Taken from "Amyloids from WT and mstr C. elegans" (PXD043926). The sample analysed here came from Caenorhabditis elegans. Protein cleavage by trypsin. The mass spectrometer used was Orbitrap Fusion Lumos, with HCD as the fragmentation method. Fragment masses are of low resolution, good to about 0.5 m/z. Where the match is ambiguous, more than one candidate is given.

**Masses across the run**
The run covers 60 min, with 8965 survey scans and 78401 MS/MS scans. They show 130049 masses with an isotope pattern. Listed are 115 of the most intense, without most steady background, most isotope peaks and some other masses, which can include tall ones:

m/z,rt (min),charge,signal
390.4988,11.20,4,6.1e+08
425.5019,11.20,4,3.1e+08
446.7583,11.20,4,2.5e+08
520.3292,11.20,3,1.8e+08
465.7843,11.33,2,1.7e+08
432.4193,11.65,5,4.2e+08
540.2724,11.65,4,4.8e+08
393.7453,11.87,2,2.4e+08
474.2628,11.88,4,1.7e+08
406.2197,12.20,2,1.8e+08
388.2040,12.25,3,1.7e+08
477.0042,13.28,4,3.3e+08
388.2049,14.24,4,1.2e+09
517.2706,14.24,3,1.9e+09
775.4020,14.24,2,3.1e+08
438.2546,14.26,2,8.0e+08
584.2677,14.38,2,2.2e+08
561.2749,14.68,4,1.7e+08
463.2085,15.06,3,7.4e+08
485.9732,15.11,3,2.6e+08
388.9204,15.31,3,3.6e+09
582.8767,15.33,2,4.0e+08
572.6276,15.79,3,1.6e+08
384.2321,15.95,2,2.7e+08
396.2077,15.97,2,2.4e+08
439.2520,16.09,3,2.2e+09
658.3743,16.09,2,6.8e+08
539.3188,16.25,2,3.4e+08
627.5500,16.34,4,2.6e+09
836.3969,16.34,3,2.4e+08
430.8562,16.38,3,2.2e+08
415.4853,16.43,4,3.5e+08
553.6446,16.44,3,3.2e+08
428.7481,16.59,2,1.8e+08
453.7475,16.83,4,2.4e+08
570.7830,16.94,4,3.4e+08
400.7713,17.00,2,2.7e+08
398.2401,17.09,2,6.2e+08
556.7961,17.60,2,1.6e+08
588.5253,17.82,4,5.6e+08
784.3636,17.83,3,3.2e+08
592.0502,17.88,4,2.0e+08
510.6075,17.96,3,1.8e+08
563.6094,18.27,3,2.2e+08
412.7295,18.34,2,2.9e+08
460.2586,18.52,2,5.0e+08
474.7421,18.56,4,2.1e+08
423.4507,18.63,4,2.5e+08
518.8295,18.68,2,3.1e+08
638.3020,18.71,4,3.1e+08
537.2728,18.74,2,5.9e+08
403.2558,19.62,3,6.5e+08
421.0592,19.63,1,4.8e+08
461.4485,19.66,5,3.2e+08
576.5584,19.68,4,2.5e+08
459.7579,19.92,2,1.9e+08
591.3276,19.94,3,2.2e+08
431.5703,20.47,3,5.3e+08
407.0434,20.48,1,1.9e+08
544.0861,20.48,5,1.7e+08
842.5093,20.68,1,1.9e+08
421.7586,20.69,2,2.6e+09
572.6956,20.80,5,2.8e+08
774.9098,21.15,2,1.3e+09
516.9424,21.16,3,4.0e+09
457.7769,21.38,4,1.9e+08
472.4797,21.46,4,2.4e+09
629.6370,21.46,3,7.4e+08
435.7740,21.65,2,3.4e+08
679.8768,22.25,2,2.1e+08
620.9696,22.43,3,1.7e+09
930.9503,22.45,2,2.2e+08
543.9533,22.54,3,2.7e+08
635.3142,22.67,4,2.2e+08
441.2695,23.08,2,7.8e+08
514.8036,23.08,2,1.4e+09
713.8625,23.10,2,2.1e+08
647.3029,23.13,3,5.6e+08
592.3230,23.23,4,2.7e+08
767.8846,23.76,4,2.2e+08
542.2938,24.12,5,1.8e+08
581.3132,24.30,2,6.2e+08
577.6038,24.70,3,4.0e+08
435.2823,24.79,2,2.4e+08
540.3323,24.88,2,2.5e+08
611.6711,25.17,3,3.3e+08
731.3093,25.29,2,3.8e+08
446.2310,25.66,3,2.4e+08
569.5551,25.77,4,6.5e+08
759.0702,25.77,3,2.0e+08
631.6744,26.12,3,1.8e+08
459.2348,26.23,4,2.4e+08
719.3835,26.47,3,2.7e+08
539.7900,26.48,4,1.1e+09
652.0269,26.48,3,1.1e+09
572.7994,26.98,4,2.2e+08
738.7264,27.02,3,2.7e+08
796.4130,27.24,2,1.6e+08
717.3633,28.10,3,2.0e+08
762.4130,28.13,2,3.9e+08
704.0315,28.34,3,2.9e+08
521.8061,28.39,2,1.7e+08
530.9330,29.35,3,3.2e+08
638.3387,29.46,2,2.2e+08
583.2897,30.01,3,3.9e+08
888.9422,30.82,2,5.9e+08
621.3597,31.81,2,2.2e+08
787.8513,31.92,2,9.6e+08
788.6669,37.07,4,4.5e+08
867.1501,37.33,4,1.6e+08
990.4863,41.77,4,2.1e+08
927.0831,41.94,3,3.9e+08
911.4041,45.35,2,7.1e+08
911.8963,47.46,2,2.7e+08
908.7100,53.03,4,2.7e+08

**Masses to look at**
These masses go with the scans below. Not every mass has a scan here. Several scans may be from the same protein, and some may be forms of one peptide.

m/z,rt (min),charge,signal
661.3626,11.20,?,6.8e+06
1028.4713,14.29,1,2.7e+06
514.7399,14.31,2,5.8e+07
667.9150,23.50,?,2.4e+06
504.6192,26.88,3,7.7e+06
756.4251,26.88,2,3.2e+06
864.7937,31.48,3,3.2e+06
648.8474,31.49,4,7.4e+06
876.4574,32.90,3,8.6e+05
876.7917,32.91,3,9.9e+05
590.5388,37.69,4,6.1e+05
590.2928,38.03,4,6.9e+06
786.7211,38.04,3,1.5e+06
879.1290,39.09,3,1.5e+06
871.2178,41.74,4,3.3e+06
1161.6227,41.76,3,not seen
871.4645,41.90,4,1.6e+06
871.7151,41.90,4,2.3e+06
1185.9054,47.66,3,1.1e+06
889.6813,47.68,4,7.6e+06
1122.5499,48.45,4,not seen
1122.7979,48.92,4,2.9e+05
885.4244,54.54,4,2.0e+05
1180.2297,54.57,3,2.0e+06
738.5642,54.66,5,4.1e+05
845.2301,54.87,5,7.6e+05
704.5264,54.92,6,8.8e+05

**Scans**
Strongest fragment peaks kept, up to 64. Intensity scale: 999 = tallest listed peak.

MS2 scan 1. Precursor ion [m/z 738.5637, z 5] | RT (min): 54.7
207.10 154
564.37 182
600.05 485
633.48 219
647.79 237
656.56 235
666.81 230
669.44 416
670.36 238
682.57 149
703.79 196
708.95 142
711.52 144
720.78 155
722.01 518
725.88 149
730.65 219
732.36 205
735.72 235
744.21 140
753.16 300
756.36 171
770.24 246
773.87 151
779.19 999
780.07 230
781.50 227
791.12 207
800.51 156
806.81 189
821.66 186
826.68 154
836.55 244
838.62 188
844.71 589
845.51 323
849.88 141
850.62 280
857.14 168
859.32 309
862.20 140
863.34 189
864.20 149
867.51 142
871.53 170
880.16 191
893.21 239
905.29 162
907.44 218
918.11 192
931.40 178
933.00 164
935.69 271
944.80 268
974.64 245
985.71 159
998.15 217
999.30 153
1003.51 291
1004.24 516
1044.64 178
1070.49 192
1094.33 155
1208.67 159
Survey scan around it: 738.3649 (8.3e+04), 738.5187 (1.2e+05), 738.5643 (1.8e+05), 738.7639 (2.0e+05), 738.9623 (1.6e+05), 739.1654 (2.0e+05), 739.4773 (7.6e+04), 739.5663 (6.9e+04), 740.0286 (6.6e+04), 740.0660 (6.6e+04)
Peptide candidates:
#1 SSSFATVSMIYRESLNNLMNMLYQTHPHFIR at M+1 (95%)
Protein: Myosin-3 (myo-3, P12844)
What each peak is: 600.05 y9 2+, 656.56 y10 2+, 669.44 y5, 670.36 y5 M+1, 722.01 y11 2+, 730.65 b13 2+, 773.87 b14 2+, 779.19 y12 2+, 844.71 y13 2+, 907.44 y7, 944.80 b17 2+, 974.64 y23 3+, 1070.49 y26 3+

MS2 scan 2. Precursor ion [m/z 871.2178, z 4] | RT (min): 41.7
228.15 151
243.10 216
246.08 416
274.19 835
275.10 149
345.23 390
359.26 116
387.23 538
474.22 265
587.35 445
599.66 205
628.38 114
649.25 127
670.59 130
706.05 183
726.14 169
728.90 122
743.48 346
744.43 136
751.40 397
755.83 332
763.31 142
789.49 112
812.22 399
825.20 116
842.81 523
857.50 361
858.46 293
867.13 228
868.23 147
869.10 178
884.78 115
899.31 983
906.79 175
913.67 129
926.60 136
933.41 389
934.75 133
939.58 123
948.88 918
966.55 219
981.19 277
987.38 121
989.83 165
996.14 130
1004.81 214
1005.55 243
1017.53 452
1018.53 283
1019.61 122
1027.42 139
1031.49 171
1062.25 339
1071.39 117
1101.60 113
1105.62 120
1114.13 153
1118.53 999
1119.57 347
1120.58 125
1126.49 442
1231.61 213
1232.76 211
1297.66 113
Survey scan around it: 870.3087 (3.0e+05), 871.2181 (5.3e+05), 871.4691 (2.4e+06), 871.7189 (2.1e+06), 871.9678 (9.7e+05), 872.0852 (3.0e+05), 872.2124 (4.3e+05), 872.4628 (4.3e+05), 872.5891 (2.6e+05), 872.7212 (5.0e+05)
Peptide candidates:
#1 C(cam)IIPNEKKASGVIDSALVLNQLTC(cam)NGVLEGIR (99%)
Protein: Myosin-3 (myo-3, P12844)
What each peak is: 246.08 a2, 274.19 b2, 345.23 y3, 359.26 a3, 387.23 b3, 474.22 y4, 587.35 y5, 670.59 b19 3+, 706.05 b13 2+, 743.48 y7, 744.43 y7 M+1, 751.40 b21 3+, 842.81 b16 2+, 857.50 y8, 899.31 b17 2+, 939.58 b18-H2O 2+, 948.88 b18 2+, 966.55 b8-NH3, 996.14 b19-H2O 2+, 1005.55 b19 2+, 1017.53 y9, 1018.53 y9 M+1, 1062.25 b20 2+, 1118.53 y10, 1119.57 y10 M+1, 1126.49 b21 2+, 1231.61 y11, 1297.66 b12

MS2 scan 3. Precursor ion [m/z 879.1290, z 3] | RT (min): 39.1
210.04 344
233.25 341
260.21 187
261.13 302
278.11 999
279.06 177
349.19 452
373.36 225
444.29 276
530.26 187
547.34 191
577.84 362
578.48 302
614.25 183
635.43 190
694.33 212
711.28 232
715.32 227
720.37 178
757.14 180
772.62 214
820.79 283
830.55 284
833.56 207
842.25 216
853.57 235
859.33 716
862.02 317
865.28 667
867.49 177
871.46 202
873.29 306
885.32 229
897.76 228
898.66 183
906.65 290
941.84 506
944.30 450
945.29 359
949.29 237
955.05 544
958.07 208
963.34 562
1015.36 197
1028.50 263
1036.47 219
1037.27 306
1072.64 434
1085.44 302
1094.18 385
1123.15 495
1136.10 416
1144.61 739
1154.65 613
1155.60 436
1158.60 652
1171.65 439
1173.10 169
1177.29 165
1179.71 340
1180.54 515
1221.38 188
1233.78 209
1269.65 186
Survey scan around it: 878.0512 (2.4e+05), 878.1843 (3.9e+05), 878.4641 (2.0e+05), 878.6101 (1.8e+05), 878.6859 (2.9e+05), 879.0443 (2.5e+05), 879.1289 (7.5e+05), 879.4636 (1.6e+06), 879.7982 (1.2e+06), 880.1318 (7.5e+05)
Peptide candidates:
#1 YNATNFLEK(carb)NKDPLNDTAVALLK (45%)
#2 YNATNFLEKNK(carb)DPLNDTAVALLK (45%)
The peaks do not settle the modification site.
Protein: Myosin-3 (myo-3, P12844)
What each peak is under the best match: 260.21 y2, 278.11 b2, 349.19 b3, 373.36 y3, 444.29 y4, 577.84 y11 2+, 614.25 y6, 635.43 y12 2+, 694.33 b6-NH3, 711.28 b6, 715.32 y7, 830.55 y8, 842.25 y15 2+, 873.29 p-H2O 3+, 906.65 y16 2+, 944.30 y9, 963.34 y17 2+, 1036.47 y18 2+, 1144.61 y20 2+, 1154.65 y11, 1155.60 y11 M+1, 1179.71 y21 2+, 1269.65 y12

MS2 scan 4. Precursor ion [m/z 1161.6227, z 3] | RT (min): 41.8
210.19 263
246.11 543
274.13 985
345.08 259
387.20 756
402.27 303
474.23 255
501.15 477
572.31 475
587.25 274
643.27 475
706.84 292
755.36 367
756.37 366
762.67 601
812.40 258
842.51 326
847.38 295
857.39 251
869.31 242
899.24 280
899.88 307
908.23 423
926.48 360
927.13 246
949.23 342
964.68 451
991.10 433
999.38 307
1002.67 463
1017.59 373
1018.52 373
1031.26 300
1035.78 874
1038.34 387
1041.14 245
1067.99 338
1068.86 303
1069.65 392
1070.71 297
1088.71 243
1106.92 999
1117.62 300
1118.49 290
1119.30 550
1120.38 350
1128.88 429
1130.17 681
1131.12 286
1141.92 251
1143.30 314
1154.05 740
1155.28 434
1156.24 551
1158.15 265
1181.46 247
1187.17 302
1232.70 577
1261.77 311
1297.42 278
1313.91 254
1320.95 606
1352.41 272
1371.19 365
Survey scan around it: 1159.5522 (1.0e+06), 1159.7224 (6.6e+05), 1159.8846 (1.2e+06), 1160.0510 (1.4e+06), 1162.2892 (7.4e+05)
Peptide candidates:
#1 C(cam)IIPNEKKASGVIDSALVLNQLTC(cam)NGVLEGIR at M+1 (90%)
Protein: Myosin-3 (myo-3, P12844)
What each peak is: 246.11 a2, 274.13 b2, 345.08 y3, 387.20 b3, 474.23 y4, 587.25 y5, 842.51 b16 2+, 857.39 y8, 899.24 b17 2+, 899.88 y16 2+, 1017.59 y9, 1181.46 b11-NH3

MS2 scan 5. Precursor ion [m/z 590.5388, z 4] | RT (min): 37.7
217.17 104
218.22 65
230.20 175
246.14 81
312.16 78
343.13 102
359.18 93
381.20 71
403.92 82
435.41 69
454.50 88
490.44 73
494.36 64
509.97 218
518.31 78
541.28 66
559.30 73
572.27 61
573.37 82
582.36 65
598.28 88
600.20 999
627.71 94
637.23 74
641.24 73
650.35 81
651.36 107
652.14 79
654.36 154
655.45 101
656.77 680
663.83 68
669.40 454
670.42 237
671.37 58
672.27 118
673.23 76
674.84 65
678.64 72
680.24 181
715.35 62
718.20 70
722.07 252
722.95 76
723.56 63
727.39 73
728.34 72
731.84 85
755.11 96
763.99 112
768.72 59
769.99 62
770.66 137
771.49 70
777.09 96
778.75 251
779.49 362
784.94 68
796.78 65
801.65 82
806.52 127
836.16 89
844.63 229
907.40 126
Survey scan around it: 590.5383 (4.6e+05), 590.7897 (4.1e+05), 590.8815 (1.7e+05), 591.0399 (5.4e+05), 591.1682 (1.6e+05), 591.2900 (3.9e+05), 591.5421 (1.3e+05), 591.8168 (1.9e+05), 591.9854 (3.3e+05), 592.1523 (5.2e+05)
Peptide candidates:
#1 ESLN(deam)NLMNMLYQTHPHFIR (50%)
#2 ESLNN(deam)LMNMLYQTHPHFIR (45%)
The peaks do not settle the modification site.
Protein: Myosin-3 (myo-3, P12844)
What each peak is under the best match: 217.17 b2, 312.16 b3-H2O, 403.92 y6 2+, 435.41 y3, 454.50 y7 2+, 518.31 y8 2+, 541.28 b5-H2O, 559.30 b5, 600.20 y9 2+, 651.36 y5-H2O, 656.77 y10 2+, 669.40 y5, 670.42 y5 M+1, 672.27 b6, 722.07 y11 2+, 806.52 y6, 844.63 y13 2+, 907.40 y7

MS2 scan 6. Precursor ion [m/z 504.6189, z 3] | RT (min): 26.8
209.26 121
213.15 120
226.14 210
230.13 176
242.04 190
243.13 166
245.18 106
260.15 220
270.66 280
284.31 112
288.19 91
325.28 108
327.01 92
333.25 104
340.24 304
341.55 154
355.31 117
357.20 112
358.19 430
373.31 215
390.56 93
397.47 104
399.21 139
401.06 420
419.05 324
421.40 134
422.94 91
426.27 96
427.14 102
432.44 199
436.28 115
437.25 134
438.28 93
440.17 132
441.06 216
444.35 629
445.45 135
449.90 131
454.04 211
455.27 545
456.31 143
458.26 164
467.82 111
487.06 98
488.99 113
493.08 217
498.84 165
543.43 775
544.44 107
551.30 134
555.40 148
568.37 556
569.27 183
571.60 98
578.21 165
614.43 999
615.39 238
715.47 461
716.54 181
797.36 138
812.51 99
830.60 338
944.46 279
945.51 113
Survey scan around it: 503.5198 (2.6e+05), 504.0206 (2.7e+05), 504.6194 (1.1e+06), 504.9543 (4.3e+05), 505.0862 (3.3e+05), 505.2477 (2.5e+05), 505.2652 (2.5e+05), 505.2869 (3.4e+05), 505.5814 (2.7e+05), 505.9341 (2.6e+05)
Peptide candidates:
#1 NKDPLNDTAVALLK (99%)
Protein: Myosin-3 (myo-3, P12844)
What each peak is: 226.14 b2-NH3, 260.15 y2, 340.24 b3-H2O, 355.31 y3-H2O, 358.19 b3, 373.31 y3, 399.21 b7 2+, 437.25 b4-H2O, 444.35 y4, 445.45 y4 M+1, 449.90 b8 2+, 455.27 b4, 456.31 b4 M+1, 498.84 p-H2O 3+, 543.43 y5, 544.44 y5 M+1, 551.30 b5-NH3, 568.37 b5, 569.27 b5 M+1, 614.43 y6, 615.39 y6 M+1, 715.47 y7, 716.54 y7 M+1, 797.36 b7, 830.60 y8

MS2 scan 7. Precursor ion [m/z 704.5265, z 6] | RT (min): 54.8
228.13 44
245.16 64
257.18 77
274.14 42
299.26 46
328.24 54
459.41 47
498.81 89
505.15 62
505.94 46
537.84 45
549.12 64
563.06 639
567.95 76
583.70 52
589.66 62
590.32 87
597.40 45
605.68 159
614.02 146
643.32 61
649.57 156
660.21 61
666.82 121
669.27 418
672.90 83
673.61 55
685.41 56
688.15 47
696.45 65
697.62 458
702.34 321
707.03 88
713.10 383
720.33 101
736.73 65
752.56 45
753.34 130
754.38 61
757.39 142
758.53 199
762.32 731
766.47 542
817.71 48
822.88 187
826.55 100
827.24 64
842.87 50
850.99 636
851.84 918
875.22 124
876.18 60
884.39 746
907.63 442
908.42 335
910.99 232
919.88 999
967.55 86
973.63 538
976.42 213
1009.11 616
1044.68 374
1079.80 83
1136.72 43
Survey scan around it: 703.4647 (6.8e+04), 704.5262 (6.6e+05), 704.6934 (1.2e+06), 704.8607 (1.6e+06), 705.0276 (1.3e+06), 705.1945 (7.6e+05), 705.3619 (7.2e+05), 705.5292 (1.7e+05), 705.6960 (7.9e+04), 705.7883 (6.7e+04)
Peptide candidates:
#1 QRPREEQAEPDGEEDALNAAAMLGIQAEEFLKALTKPR (99%)
Protein: Myosin-3 (myo-3, P12844)
What each peak is: 257.18 a2, 563.06 b9 2+, 597.40 y5-NH3, 669.27 b11 2+, 685.41 y6, 697.62 b12 2+, 713.10 b19 3+, 720.33 y20 3+, 758.53 y21 3+, 762.32 b13 2+, 822.88 y14 2+, 826.55 b14 2+, 850.99 y15 2+, 907.63 y16 2+, 919.88 b16 2+, 967.55 a8, 976.42 b17 2+, 1079.80 y20 2+, 1136.72 y21 2+

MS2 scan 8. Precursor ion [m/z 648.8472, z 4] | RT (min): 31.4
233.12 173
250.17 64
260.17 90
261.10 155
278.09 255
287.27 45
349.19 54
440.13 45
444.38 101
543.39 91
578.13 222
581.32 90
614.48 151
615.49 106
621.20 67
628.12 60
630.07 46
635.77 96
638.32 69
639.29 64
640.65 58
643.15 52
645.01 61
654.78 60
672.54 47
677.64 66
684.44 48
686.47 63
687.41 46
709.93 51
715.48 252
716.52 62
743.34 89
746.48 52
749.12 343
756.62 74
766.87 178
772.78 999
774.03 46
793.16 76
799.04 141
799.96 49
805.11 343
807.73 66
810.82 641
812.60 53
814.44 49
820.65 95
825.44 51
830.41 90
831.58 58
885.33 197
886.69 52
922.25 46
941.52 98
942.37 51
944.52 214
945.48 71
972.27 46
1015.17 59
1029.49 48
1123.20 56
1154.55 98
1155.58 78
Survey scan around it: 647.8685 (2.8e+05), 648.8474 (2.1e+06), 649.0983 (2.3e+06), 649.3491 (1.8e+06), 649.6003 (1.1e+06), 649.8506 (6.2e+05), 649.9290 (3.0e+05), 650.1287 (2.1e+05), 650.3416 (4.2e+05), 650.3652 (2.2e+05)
Relative to scan 6, this peptide measures about 1080.52 Da heavier. The peaks in common include scan 6's y2, y4, y5, y6, y7 and y8.
Peptide candidates:
#1 YNATNFLEKNKDPLNDTAVALLK (99%)
Protein: Myosin-3 (myo-3, P12844)
What each peak is: 250.17 a2, 260.17 y2, 261.10 b2-NH3, 278.09 b2, 349.19 b3, 444.38 y4, 543.39 y5, 578.13 y11 2+, 614.48 y6, 635.77 y12 2+, 715.48 y7, 716.52 y7 M+1, 749.12 y20 3+, 756.62 y14 2+, 772.78 y21 3+, 810.82 y22 3+, 820.65 y15 2+, 830.41 y8, 831.58 y8 M+1, 885.33 y16 2+, 941.52 y17 2+, 944.52 y9, 945.48 y9 M+1, 1015.17 y18 2+, 1154.55 y11, 1155.58 y11 M+1

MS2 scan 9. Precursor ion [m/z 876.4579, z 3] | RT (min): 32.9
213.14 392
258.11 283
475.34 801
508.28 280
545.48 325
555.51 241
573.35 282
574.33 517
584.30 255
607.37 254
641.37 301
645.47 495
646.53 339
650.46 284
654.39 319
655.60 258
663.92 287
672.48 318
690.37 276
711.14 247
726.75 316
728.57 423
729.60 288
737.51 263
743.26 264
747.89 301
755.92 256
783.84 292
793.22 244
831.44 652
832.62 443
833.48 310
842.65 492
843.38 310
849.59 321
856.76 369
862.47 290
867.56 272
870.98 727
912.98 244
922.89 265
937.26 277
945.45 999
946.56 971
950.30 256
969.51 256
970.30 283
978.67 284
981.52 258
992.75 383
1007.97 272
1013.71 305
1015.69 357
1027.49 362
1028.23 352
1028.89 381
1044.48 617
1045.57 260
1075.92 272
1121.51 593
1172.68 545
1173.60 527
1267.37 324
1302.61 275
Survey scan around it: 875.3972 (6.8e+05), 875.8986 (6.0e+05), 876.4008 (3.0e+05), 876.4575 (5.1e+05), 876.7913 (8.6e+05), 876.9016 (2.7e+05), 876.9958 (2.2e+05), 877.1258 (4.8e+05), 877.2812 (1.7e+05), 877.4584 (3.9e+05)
Peptide candidates:
#1 VGTEWVNKGQNLEQVNWAVSGLAK (99%)
Protein: Myosin-3 (myo-3, P12844)
What each peak is: 258.11 b3, 475.34 y5, 573.35 b5, 574.33 y6, 607.37 b11 2+, 645.47 y7, 663.92 b12 2+, 672.48 b6, 728.57 b13 2+, 747.89 y20 3+, 755.92 y14-H2O 2+, 783.84 b14-NH3 2+ or b14-H2O 2+, 831.44 y8, 832.62 y8 M+1, 945.45 y9, 969.51 y18-H2O 2+, 978.67 y18 2+, 1027.49 b18 2+, 1028.23 y19 2+, 1044.48 y10, 1045.57 y10 M+1, 1121.51 y20 2+, 1172.68 y11

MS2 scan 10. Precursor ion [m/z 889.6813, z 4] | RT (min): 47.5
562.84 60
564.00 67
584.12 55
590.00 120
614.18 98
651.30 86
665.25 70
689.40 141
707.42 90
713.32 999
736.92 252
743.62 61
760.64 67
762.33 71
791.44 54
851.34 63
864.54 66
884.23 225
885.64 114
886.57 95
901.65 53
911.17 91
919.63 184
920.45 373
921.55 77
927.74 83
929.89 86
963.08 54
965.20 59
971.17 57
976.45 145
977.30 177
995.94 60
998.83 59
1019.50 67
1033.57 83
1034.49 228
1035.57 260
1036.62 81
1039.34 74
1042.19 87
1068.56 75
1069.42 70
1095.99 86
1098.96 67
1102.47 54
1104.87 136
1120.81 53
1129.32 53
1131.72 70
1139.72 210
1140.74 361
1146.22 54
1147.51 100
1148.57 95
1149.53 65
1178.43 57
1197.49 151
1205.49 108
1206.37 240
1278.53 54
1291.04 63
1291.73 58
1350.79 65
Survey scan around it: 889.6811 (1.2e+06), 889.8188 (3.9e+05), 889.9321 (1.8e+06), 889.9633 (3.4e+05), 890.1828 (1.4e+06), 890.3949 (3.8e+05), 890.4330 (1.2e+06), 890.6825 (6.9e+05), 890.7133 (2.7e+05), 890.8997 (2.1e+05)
Peptide candidates:
#1 QRPREEQAEPDGEEDALNAAAMLGIQAEEFLK (90%)
Protein: Myosin-3 (myo-3, P12844)
What each peak is: 562.84 b9 2+, 665.25 y5, 864.54 y7, 919.63 b16 2+, 977.30 y8 or b8-H2O, 1034.49 y9, 1068.56 b19 2+, 1139.72 b21 2+, 1147.51 y10, 1205.49 b22 2+, 1278.53 y11

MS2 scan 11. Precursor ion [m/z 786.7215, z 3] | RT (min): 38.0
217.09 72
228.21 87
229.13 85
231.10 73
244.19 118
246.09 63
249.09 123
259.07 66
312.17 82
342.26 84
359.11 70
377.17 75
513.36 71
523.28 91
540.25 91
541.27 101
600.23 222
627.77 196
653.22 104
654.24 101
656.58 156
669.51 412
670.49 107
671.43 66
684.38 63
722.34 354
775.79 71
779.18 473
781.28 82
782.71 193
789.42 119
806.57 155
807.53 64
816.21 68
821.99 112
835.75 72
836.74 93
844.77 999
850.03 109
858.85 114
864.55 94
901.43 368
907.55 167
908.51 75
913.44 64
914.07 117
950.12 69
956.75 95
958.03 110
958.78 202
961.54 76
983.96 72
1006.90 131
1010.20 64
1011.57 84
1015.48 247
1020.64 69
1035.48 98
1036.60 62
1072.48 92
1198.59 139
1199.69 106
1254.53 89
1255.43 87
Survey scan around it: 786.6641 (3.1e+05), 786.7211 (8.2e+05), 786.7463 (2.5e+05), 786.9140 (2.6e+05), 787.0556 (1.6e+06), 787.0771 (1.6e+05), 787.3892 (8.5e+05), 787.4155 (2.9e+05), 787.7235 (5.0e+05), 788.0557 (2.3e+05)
Peptide candidates:
#1 ESLNNLMNMLYQTHPHFIR (99%)
Protein: Myosin-3 (myo-3, P12844)
What each peak is: 217.09 b2, 312.17 b3-H2O, 540.25 b5-H2O, 541.27 b5-NH3, 600.23 y9 2+, 656.58 y10 2+, 669.51 y5, 670.49 y5 M+1, 722.34 y11 2+, 779.18 y12 2+, 789.42 y6-NH3, 806.57 y6, 807.53 y6 M+1, 844.77 y13 2+, 901.43 y14 2+, 907.55 y7, 908.51 y7 M+1, 958.03 y15 2+, 1015.48 y16 2+, 1035.48 y8, 1036.60 y8 M+1, 1198.59 y9, 1199.69 y9 M+1

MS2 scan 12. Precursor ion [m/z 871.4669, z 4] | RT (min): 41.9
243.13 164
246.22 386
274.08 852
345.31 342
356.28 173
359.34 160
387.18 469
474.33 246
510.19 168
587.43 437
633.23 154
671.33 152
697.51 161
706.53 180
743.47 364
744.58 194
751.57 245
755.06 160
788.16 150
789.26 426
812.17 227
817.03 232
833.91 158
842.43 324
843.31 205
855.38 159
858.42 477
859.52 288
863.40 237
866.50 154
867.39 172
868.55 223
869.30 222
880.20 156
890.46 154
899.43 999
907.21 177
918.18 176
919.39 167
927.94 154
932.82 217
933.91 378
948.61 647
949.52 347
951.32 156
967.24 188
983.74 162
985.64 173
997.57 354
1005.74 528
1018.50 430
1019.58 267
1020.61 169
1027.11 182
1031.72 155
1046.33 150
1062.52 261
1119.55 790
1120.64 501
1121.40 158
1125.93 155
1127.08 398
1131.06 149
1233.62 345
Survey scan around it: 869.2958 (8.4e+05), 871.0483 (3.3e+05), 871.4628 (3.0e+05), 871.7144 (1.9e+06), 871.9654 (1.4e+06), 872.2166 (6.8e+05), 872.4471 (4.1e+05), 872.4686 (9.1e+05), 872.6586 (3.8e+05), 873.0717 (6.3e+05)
Compared with scan 2, this peptide measures about 1.00 Da heavier. Shared peaks include that scan's b3, b16 2+, b17 2+, b18 2+, y3, y4, y5 and y7.
Peptide candidates:
#1 C(cam)IIPNEKKASGVIDSALVLNQLTC(cam)N(deam)GVLEGIR (98%)
Protein: Myosin-3 (myo-3, P12844)
What each peak is: 246.22 a2, 274.08 b2, 345.31 y3, 387.18 b3, 474.33 y4, 587.43 y5, 743.47 y7, 744.58 y7 M+1, 842.43 b16 2+, 855.38 b7, 858.42 y8, 859.52 y8 M+1, 899.43 b17 2+, 948.61 b18 2+, 1018.50 y9, 1019.58 y9 M+1, 1119.55 y10, 1120.64 y10 M+1, 1233.62 b23 2+

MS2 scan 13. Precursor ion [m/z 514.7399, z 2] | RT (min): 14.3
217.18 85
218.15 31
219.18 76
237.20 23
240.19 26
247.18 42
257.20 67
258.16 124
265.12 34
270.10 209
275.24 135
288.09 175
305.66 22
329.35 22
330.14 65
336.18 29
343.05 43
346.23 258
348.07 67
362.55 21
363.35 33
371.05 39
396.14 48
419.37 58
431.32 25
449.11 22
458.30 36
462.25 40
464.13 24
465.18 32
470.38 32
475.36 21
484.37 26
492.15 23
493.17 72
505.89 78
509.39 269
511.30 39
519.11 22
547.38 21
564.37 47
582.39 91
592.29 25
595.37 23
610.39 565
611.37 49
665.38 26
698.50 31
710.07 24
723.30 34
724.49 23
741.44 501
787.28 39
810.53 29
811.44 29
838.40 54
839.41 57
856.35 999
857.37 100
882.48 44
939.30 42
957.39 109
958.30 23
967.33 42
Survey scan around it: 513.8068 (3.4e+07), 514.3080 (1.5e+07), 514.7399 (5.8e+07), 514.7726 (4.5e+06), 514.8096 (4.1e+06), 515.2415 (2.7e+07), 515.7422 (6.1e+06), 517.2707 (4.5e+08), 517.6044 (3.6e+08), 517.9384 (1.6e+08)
Peptide candidates:
#1 ATDMTYAQK (99%)
Protein: Myosin-3 (myo-3, P12844)
What each peak is: 257.20 y2-H2O, 258.16 y2-NH3, 270.10 b3-H2O, 275.24 y2, 288.09 b3, 346.23 y3, 509.39 y4, 592.29 y5-H2O, 610.39 y5, 611.37 y5 M+1, 665.38 b6-H2O, 741.44 y6, 838.40 y7-H2O, 839.41 y7-NH3, 856.35 y7, 857.37 y7 M+1, 882.48 b8, 957.39 y8, 958.30 y8 M+1

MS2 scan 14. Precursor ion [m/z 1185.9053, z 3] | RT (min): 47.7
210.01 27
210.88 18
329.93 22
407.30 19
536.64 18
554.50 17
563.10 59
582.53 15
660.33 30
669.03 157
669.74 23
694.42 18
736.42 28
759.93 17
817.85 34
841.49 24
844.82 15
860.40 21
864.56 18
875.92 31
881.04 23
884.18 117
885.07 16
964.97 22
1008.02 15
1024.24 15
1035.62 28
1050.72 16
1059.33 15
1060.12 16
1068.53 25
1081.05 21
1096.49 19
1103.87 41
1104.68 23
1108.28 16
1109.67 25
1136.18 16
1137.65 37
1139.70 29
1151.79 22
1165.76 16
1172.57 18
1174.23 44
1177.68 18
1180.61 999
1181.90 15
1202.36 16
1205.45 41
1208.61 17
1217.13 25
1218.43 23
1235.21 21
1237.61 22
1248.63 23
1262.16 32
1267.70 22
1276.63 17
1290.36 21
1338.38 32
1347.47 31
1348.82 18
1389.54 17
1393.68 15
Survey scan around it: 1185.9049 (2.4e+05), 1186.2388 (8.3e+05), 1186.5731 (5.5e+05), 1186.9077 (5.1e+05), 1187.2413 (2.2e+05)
Peptide candidates:
#1 QRPREEQAEPDGEEDALNAAAMLGIQAEEFLK (90%)
Protein: Myosin-3 (myo-3, P12844)
What each peak is: 669.03 b11 2+, 736.42 y6, 884.18 b15 2+, 1068.53 b19 2+, 1103.87 b20 2+, 1139.70 b21 2+, 1290.36 b24 2+

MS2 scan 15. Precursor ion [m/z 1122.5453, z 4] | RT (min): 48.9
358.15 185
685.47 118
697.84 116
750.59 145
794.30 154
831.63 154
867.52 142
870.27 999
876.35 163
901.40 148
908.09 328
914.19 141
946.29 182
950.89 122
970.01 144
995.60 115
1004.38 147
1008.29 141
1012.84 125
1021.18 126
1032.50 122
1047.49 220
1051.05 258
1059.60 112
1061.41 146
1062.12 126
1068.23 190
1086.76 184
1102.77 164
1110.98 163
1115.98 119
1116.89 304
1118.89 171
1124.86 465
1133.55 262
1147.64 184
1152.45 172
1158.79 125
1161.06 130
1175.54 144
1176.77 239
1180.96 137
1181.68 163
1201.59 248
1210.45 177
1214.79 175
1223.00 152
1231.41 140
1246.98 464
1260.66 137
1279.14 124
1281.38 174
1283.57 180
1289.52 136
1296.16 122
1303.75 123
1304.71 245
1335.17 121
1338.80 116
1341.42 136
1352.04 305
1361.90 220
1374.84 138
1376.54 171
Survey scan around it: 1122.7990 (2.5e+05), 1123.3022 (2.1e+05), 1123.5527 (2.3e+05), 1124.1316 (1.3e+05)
Peptide candidates:
#1 NKDPLNDTAVALLKHSTDNSLMLDIWQDYQTQEEAAEAAK (85%)
Protein: Myosin-3 (myo-3, P12844)
What each peak is: 358.15 b3, 831.63 b23 3+, 870.27 a8 or b24 3+, 946.29 y9, 1047.49 y10, 1068.23 b20 2+ or b10, 1116.89 y29 3+, 1124.86 b21 2+, 1175.54 y11, 1246.98 b23 2+, 1335.17 y23 2+

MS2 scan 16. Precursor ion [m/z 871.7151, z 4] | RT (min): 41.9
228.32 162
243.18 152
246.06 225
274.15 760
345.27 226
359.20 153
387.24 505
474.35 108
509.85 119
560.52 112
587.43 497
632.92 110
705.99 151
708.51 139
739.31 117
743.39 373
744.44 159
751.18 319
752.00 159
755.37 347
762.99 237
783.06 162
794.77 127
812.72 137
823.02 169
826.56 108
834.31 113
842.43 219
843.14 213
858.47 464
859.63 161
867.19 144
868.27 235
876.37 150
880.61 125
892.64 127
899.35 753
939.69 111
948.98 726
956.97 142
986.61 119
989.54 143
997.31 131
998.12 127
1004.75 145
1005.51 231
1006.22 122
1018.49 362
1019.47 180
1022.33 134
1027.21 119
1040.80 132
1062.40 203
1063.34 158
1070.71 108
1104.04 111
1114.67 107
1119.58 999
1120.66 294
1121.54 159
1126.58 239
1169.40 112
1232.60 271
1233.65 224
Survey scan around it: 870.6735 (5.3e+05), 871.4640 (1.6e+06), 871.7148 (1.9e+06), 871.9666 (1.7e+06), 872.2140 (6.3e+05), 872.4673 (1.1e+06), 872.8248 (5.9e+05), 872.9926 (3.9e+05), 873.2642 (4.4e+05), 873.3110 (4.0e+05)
Peptide candidates:
#1 C(cam)IIPNEKKASGVIDSALVLNQLTC(cam)N(deam)GVLEGIR at M+1 (90%)
Protein: Myosin-3 (myo-3, P12844)
What each peak is: 246.06 a2, 274.15 b2, 345.27 y3, 359.20 a3, 387.24 b3, 474.35 y4, 509.85 y9 2+, 560.52 y10 2+, 587.43 y5, 705.99 b13 2+, 743.39 y7, 744.44 y7 M+1, 751.18 b21 3+, 842.43 b16 2+, 858.47 y8, 859.63 y8 M+1, 867.19 p-H2O 4+, 899.35 b17 2+, 939.69 b18-H2O 2+, 948.98 b18 2+, 1018.49 y9, 1019.47 y9 M+1, 1062.40 b20 2+, 1119.58 y10, 1120.66 y10 M+1, 1232.60 y11, 1233.65 y11 M+1

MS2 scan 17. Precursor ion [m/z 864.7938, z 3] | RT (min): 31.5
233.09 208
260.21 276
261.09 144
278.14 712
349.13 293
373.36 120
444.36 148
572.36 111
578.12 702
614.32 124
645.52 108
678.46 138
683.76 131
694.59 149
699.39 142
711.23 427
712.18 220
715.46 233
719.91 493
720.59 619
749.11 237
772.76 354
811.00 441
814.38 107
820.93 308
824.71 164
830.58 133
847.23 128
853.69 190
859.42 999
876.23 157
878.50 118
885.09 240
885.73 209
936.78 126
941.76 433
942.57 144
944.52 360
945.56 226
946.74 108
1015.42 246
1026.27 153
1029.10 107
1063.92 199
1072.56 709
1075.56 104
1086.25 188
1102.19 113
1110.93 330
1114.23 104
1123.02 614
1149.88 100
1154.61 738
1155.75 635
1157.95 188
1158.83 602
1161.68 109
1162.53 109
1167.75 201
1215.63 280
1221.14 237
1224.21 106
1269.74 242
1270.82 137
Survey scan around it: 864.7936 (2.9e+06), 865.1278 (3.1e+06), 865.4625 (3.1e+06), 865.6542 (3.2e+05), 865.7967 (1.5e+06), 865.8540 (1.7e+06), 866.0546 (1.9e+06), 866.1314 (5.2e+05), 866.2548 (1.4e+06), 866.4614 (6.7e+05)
Same neutral mass as scan 8, at another charge and at about the same time. Recurring here: that scan's y7, y8, y9, y11, y11 2+, y15 2+, y16 2+ and y17 2+.
Peptide candidates:
#1 YNATNFLEKNKDPLNDTAVALLK (99%)
Protein: Myosin-3 (myo-3, P12844)
What each peak is: 260.21 y2, 278.14 b2, 349.13 b3, 373.36 y3, 444.36 y4, 578.12 y11 2+, 614.32 y6, 699.39 y13 2+, 711.23 b6, 712.18 b6 M+1, 715.46 y7, 719.91 b12 2+, 820.93 y15 2+, 830.58 y8, 885.09 y16 2+, 941.76 y17 2+, 944.52 y9, 945.56 y9 M+1, 1072.56 y19 2+, 1110.93 b20 2+, 1123.02 y20 2+, 1154.61 y11, 1155.75 y11 M+1, 1269.74 y12, 1270.82 y12 M+1

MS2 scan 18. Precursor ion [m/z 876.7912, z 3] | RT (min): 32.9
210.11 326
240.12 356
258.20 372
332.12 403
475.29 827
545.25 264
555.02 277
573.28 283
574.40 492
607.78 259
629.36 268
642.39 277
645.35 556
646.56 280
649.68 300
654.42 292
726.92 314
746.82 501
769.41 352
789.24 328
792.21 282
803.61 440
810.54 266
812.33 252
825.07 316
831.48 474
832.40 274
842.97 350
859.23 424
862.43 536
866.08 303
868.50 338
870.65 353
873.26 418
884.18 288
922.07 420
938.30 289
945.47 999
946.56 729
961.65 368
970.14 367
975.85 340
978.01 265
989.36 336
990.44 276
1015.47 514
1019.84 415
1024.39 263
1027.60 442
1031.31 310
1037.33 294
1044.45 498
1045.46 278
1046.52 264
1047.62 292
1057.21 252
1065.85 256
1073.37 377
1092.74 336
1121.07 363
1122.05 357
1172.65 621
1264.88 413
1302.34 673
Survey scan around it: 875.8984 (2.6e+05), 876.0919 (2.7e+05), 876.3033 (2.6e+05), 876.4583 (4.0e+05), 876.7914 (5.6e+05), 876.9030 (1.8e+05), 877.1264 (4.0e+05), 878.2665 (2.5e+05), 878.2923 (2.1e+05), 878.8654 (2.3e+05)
Peptide candidates:
#1 VGTEWVNKGQNLEQVNWAVSGLAK at M+1 (98%)
Protein: Myosin-3 (myo-3, P12844)
What each peak is: 240.12 b3-H2O, 258.20 b3, 475.29 y5, 545.25 a5, 573.28 b5, 574.40 y6, 607.78 b11 2+, 642.39 y12-H2O 2+, 645.35 y7, 654.42 b6-H2O, 792.21 b14 2+, 831.48 y8, 832.40 y8 M+1, 870.65 p-H2O 3+, 945.47 y9, 946.56 y9 M+1, 1027.60 b18 2+, 1044.45 y10, 1045.46 y10 M+1, 1172.65 y11, 1264.88 y23 2+

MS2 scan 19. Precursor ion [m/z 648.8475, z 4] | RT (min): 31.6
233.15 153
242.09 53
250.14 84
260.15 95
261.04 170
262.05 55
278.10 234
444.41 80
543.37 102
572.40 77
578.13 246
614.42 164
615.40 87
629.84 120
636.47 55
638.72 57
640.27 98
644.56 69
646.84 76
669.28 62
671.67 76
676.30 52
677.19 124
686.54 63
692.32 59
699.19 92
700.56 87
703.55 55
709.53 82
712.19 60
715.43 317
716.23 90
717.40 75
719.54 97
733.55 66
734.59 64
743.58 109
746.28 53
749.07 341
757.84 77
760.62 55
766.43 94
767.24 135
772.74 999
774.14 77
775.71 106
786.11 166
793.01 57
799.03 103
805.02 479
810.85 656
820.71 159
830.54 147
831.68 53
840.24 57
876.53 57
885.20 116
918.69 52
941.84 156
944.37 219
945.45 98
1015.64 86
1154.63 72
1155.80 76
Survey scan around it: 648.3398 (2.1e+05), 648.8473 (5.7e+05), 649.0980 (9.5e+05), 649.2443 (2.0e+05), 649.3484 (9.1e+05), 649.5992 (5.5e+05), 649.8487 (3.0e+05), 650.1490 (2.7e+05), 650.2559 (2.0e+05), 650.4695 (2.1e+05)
The same precursor as scan 8 and at about the same time. The peaks in common include that scan's y11, y11 2+, y15 2+, y16 2+, y17 2+, y20 3+, y21 3+ and y22 3+.
Peptide candidates:
#1 YNATNFLEKNKDPLNDTAVALLK (99%)
Protein: Myosin-3 (myo-3, P12844)
What each peak is: 242.09 y2-H2O, 250.14 a2, 260.15 y2, 261.04 b2-NH3, 278.10 b2, 444.41 y4, 543.37 y5, 578.13 y11 2+, 614.42 y6, 615.40 y6 M+1, 677.19 y18 3+, 715.43 y7, 716.23 y7 M+1, 749.07 y20 3+, 772.74 y21 3+, 810.85 y22 3+, 820.71 y15 2+, 830.54 y8, 831.68 y8 M+1, 885.20 y16 2+, 941.84 y17 2+, 1154.63 y11

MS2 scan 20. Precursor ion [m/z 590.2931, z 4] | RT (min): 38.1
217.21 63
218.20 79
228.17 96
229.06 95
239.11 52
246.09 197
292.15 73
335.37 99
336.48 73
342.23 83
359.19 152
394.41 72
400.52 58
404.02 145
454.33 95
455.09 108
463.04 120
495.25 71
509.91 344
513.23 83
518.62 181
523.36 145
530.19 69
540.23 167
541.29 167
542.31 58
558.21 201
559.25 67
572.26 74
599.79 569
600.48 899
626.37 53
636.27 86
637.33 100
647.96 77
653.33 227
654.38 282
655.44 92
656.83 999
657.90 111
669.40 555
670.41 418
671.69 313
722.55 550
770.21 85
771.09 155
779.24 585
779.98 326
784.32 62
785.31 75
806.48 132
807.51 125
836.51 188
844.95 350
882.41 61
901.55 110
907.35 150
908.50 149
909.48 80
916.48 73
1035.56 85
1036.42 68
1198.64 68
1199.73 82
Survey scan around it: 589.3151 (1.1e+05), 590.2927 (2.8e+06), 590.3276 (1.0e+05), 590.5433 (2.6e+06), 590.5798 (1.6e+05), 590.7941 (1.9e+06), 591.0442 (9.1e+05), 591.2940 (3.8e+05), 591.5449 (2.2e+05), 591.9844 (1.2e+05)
The same neutral mass as scan 11, at another charge and at about the same time. The peaks in common include scan 11's y5, y6, y7, y8, y9, y9 2+, y10 2+ and y12 2+.
Peptide candidates:
#1 ESLNNLMNMLYQTHPHFIR (99%)
Protein: Myosin-3 (myo-3, P12844)
What each peak is: 217.21 b2, 218.20 y3 2+, 335.37 y5 2+, 400.52 y9 3+, 404.02 y6 2+, 454.33 y7 2+, 530.19 a5, 540.23 b5-H2O, 558.21 b5, 559.25 b5 M+1, 572.26 y4, 599.79 y9 2+, 653.33 b6-H2O or b11-H2O 2+, 654.38 b6-NH3, 655.44 b6-NH3 M+1, 656.83 y10 2+, 669.40 y5, 779.24 y12 2+, 784.32 b7-H2O, 785.31 b7-NH3, 806.48 y6, 836.51 b14-H2O 2+, 907.35 y7, 916.48 b8, 1035.56 y8, 1036.42 y8 M+1, 1198.64 y9

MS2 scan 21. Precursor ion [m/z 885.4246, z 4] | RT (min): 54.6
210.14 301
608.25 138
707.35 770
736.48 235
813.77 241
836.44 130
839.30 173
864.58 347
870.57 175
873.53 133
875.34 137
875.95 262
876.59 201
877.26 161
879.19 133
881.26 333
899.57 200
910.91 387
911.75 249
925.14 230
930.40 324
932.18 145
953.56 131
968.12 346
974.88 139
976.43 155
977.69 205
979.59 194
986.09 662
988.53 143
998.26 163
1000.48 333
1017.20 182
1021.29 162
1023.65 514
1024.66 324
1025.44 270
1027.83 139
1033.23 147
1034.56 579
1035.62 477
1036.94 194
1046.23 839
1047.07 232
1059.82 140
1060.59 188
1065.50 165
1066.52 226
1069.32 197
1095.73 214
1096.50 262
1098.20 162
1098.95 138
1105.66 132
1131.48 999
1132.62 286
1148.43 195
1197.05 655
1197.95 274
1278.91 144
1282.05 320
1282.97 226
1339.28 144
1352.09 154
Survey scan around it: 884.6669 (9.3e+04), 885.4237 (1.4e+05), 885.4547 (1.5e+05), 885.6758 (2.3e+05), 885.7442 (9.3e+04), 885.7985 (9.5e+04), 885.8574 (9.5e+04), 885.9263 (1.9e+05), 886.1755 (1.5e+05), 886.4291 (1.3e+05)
Compared with scan 14, the neutral mass is about 17.02 Da lighter. Recurring here: scan 14's y6. Moved by the same mass, divided by the ion's charge: that scan's b20 2+ to 1095.73, b21 2+ to 1131.48, b24 2+ to 1282.05.
Peptide candidates:
#1 (pyro)-QRPREEQAEPDGEEDALNAAAMLGIQAEEFLK (90%)
Protein: Myosin-3 (myo-3, P12844)
What each peak is: 707.35 b19 3+, 736.48 y6, 864.58 y7, 881.26 p-H2O 4+, 910.91 b16 2+, 977.69 y8, 1034.56 y9, 1035.62 y9 M+1, 1095.73 b20 2+, 1131.48 b21 2+, 1278.91 y11, 1282.05 b24 2+

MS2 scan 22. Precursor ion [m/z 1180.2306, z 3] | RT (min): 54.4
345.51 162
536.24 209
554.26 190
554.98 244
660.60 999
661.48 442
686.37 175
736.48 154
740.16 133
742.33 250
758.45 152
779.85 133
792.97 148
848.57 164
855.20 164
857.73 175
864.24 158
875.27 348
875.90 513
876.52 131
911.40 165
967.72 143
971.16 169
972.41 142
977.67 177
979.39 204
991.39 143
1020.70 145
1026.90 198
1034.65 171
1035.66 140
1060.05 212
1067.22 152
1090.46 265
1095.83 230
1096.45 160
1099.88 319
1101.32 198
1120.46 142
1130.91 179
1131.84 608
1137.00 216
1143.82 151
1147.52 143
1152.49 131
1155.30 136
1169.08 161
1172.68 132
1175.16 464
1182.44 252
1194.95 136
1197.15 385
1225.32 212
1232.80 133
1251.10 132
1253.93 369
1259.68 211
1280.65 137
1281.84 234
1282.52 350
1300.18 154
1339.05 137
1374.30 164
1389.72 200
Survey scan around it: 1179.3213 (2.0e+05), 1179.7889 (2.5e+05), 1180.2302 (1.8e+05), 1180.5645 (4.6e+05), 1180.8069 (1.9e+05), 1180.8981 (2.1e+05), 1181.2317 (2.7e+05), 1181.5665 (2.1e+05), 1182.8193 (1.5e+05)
The same neutral mass as scan 21, at another charge and at about the same time. Shared peaks include scan 21's b20 2+, y6, y8 and y9.
Peptide candidates:
#1 (pyro)-QRPREEQAEPDGEEDALNAAAMLGIQAEEFLK (90%)
Protein: Myosin-3 (myo-3, P12844)
What each peak is: 536.24 y4, 554.26 b9 2+, 660.60 b11 2+, 736.48 y6, 875.27 b15 2+, 967.72 b17 2+, 977.67 y8, 1034.65 y9, 1035.66 y9 M+1, 1060.05 b19 2+, 1090.46 b9-NH3, 1095.83 b20 2+, 1130.91 b21 2+, 1131.84 b31 3+, 1147.52 y10

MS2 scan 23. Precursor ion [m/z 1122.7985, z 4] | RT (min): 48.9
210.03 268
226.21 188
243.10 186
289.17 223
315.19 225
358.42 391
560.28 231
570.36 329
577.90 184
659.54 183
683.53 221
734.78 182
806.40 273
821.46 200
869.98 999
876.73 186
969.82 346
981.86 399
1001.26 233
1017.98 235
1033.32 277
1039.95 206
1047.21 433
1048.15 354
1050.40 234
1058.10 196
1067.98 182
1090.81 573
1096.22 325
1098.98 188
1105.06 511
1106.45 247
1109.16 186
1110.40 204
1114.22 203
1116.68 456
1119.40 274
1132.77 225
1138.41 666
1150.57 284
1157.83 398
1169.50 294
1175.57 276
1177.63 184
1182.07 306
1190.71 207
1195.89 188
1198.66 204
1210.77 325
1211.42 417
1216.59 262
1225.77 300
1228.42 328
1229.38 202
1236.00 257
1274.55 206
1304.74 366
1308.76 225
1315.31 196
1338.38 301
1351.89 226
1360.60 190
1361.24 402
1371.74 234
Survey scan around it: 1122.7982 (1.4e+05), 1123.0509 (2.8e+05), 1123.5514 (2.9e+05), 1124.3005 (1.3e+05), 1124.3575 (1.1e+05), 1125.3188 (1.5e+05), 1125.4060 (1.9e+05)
Peptide candidates:
#1 NKDPLNDTAVALLKHSTDNSLMLDIWQDYQTQEEAAEAAK at M+1 (85%)
Protein: Myosin-3 (myo-3, P12844)
What each peak is: 226.21 b2-NH3, 243.10 b2, 289.17 y3, 358.42 b3, 560.28 y6, 570.36 b11 2+, 683.53 b13 2+, 869.98 b24 3+, 969.82 b26 3+, 1067.98 b20 2+, 1105.06 b29 3+, 1175.57 y11, 1338.38 y12, 1360.60 b25 2+

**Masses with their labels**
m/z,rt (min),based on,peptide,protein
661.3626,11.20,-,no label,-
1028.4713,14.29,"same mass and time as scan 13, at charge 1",ATDMTYAQK,myo-3
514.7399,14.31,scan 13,ATDMTYAQK,myo-3
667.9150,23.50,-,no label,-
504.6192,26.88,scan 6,NKDPLNDTAVALLK,myo-3
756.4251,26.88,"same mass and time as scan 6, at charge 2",NKDPLNDTAVALLK,myo-3
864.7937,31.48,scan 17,YNATNFLEKNKDPLNDTAVALLK,myo-3
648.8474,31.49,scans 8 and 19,YNATNFLEKNKDPLNDTAVALLK,myo-3
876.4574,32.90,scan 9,VGTEWVNKGQNLEQVNWAVSGLAK,myo-3
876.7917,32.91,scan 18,VGTEWVNKGQNLEQVNWAVSGLAK at M+1,myo-3
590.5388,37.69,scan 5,ESLN(deam)NLMNMLYQTHPHFIR (site uncertain),myo-3
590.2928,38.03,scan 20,ESLNNLMNMLYQTHPHFIR,myo-3
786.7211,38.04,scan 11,ESLNNLMNMLYQTHPHFIR,myo-3
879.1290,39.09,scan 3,YNATNFLEK(carb)NKDPLNDTAVALLK (site uncertain),myo-3
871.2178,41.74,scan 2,C(cam)IIPNEKKASGVIDSALVLNQLTC(cam)NGVLEGIR,myo-3
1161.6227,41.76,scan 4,C(cam)IIPNEKKASGVIDSALVLNQLTC(cam)NGVLEGIR at M+1,myo-3
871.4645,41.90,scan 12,C(cam)IIPNEKKASGVIDSALVLNQLTC(cam)N(deam)GVLEGIR,myo-3
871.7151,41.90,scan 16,C(cam)IIPNEKKASGVIDSALVLNQLTC(cam)N(deam)GVLEGIR at M+1,myo-3
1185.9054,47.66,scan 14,QRPREEQAEPDGEEDALNAAAMLGIQAEEFLK,myo-3
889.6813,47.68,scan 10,QRPREEQAEPDGEEDALNAAAMLGIQAEEFLK,myo-3
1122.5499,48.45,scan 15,NKDPLNDTAVALLKHSTDNSLMLDIWQDYQTQEEAAEAAK,myo-3
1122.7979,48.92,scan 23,NKDPLNDTAVALLKHSTDNSLMLDIWQDYQTQEEAAEAAK at M+1,myo-3
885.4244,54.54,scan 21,(pyro)-QRPREEQAEPDGEEDALNAAAMLGIQAEEFLK,myo-3
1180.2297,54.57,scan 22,(pyro)-QRPREEQAEPDGEEDALNAAAMLGIQAEEFLK,myo-3
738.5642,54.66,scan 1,SSSFATVSMIYRESLNNLMNMLYQTHPHFIR at M+1,myo-3
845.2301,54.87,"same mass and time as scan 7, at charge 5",QRPREEQAEPDGEEDALNAAAMLGIQAEEFLKALTKPR,myo-3
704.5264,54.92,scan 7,QRPREEQAEPDGEEDALNAAAMLGIQAEEFLKALTKPR,myo-3

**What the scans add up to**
- Scans 1, 2, 3, 4, 5, 6, 7, 8, 9, 10, 11, 12, 13, 14, 15, 16, 17, 18, 19, 20, 21, 22 and 23: 10 peptides of Myosin-3 (myo-3, P12844). These scans cover residues 369-406, 409-432, 547-555, 593-641 and 653-715 of its 1969 residues.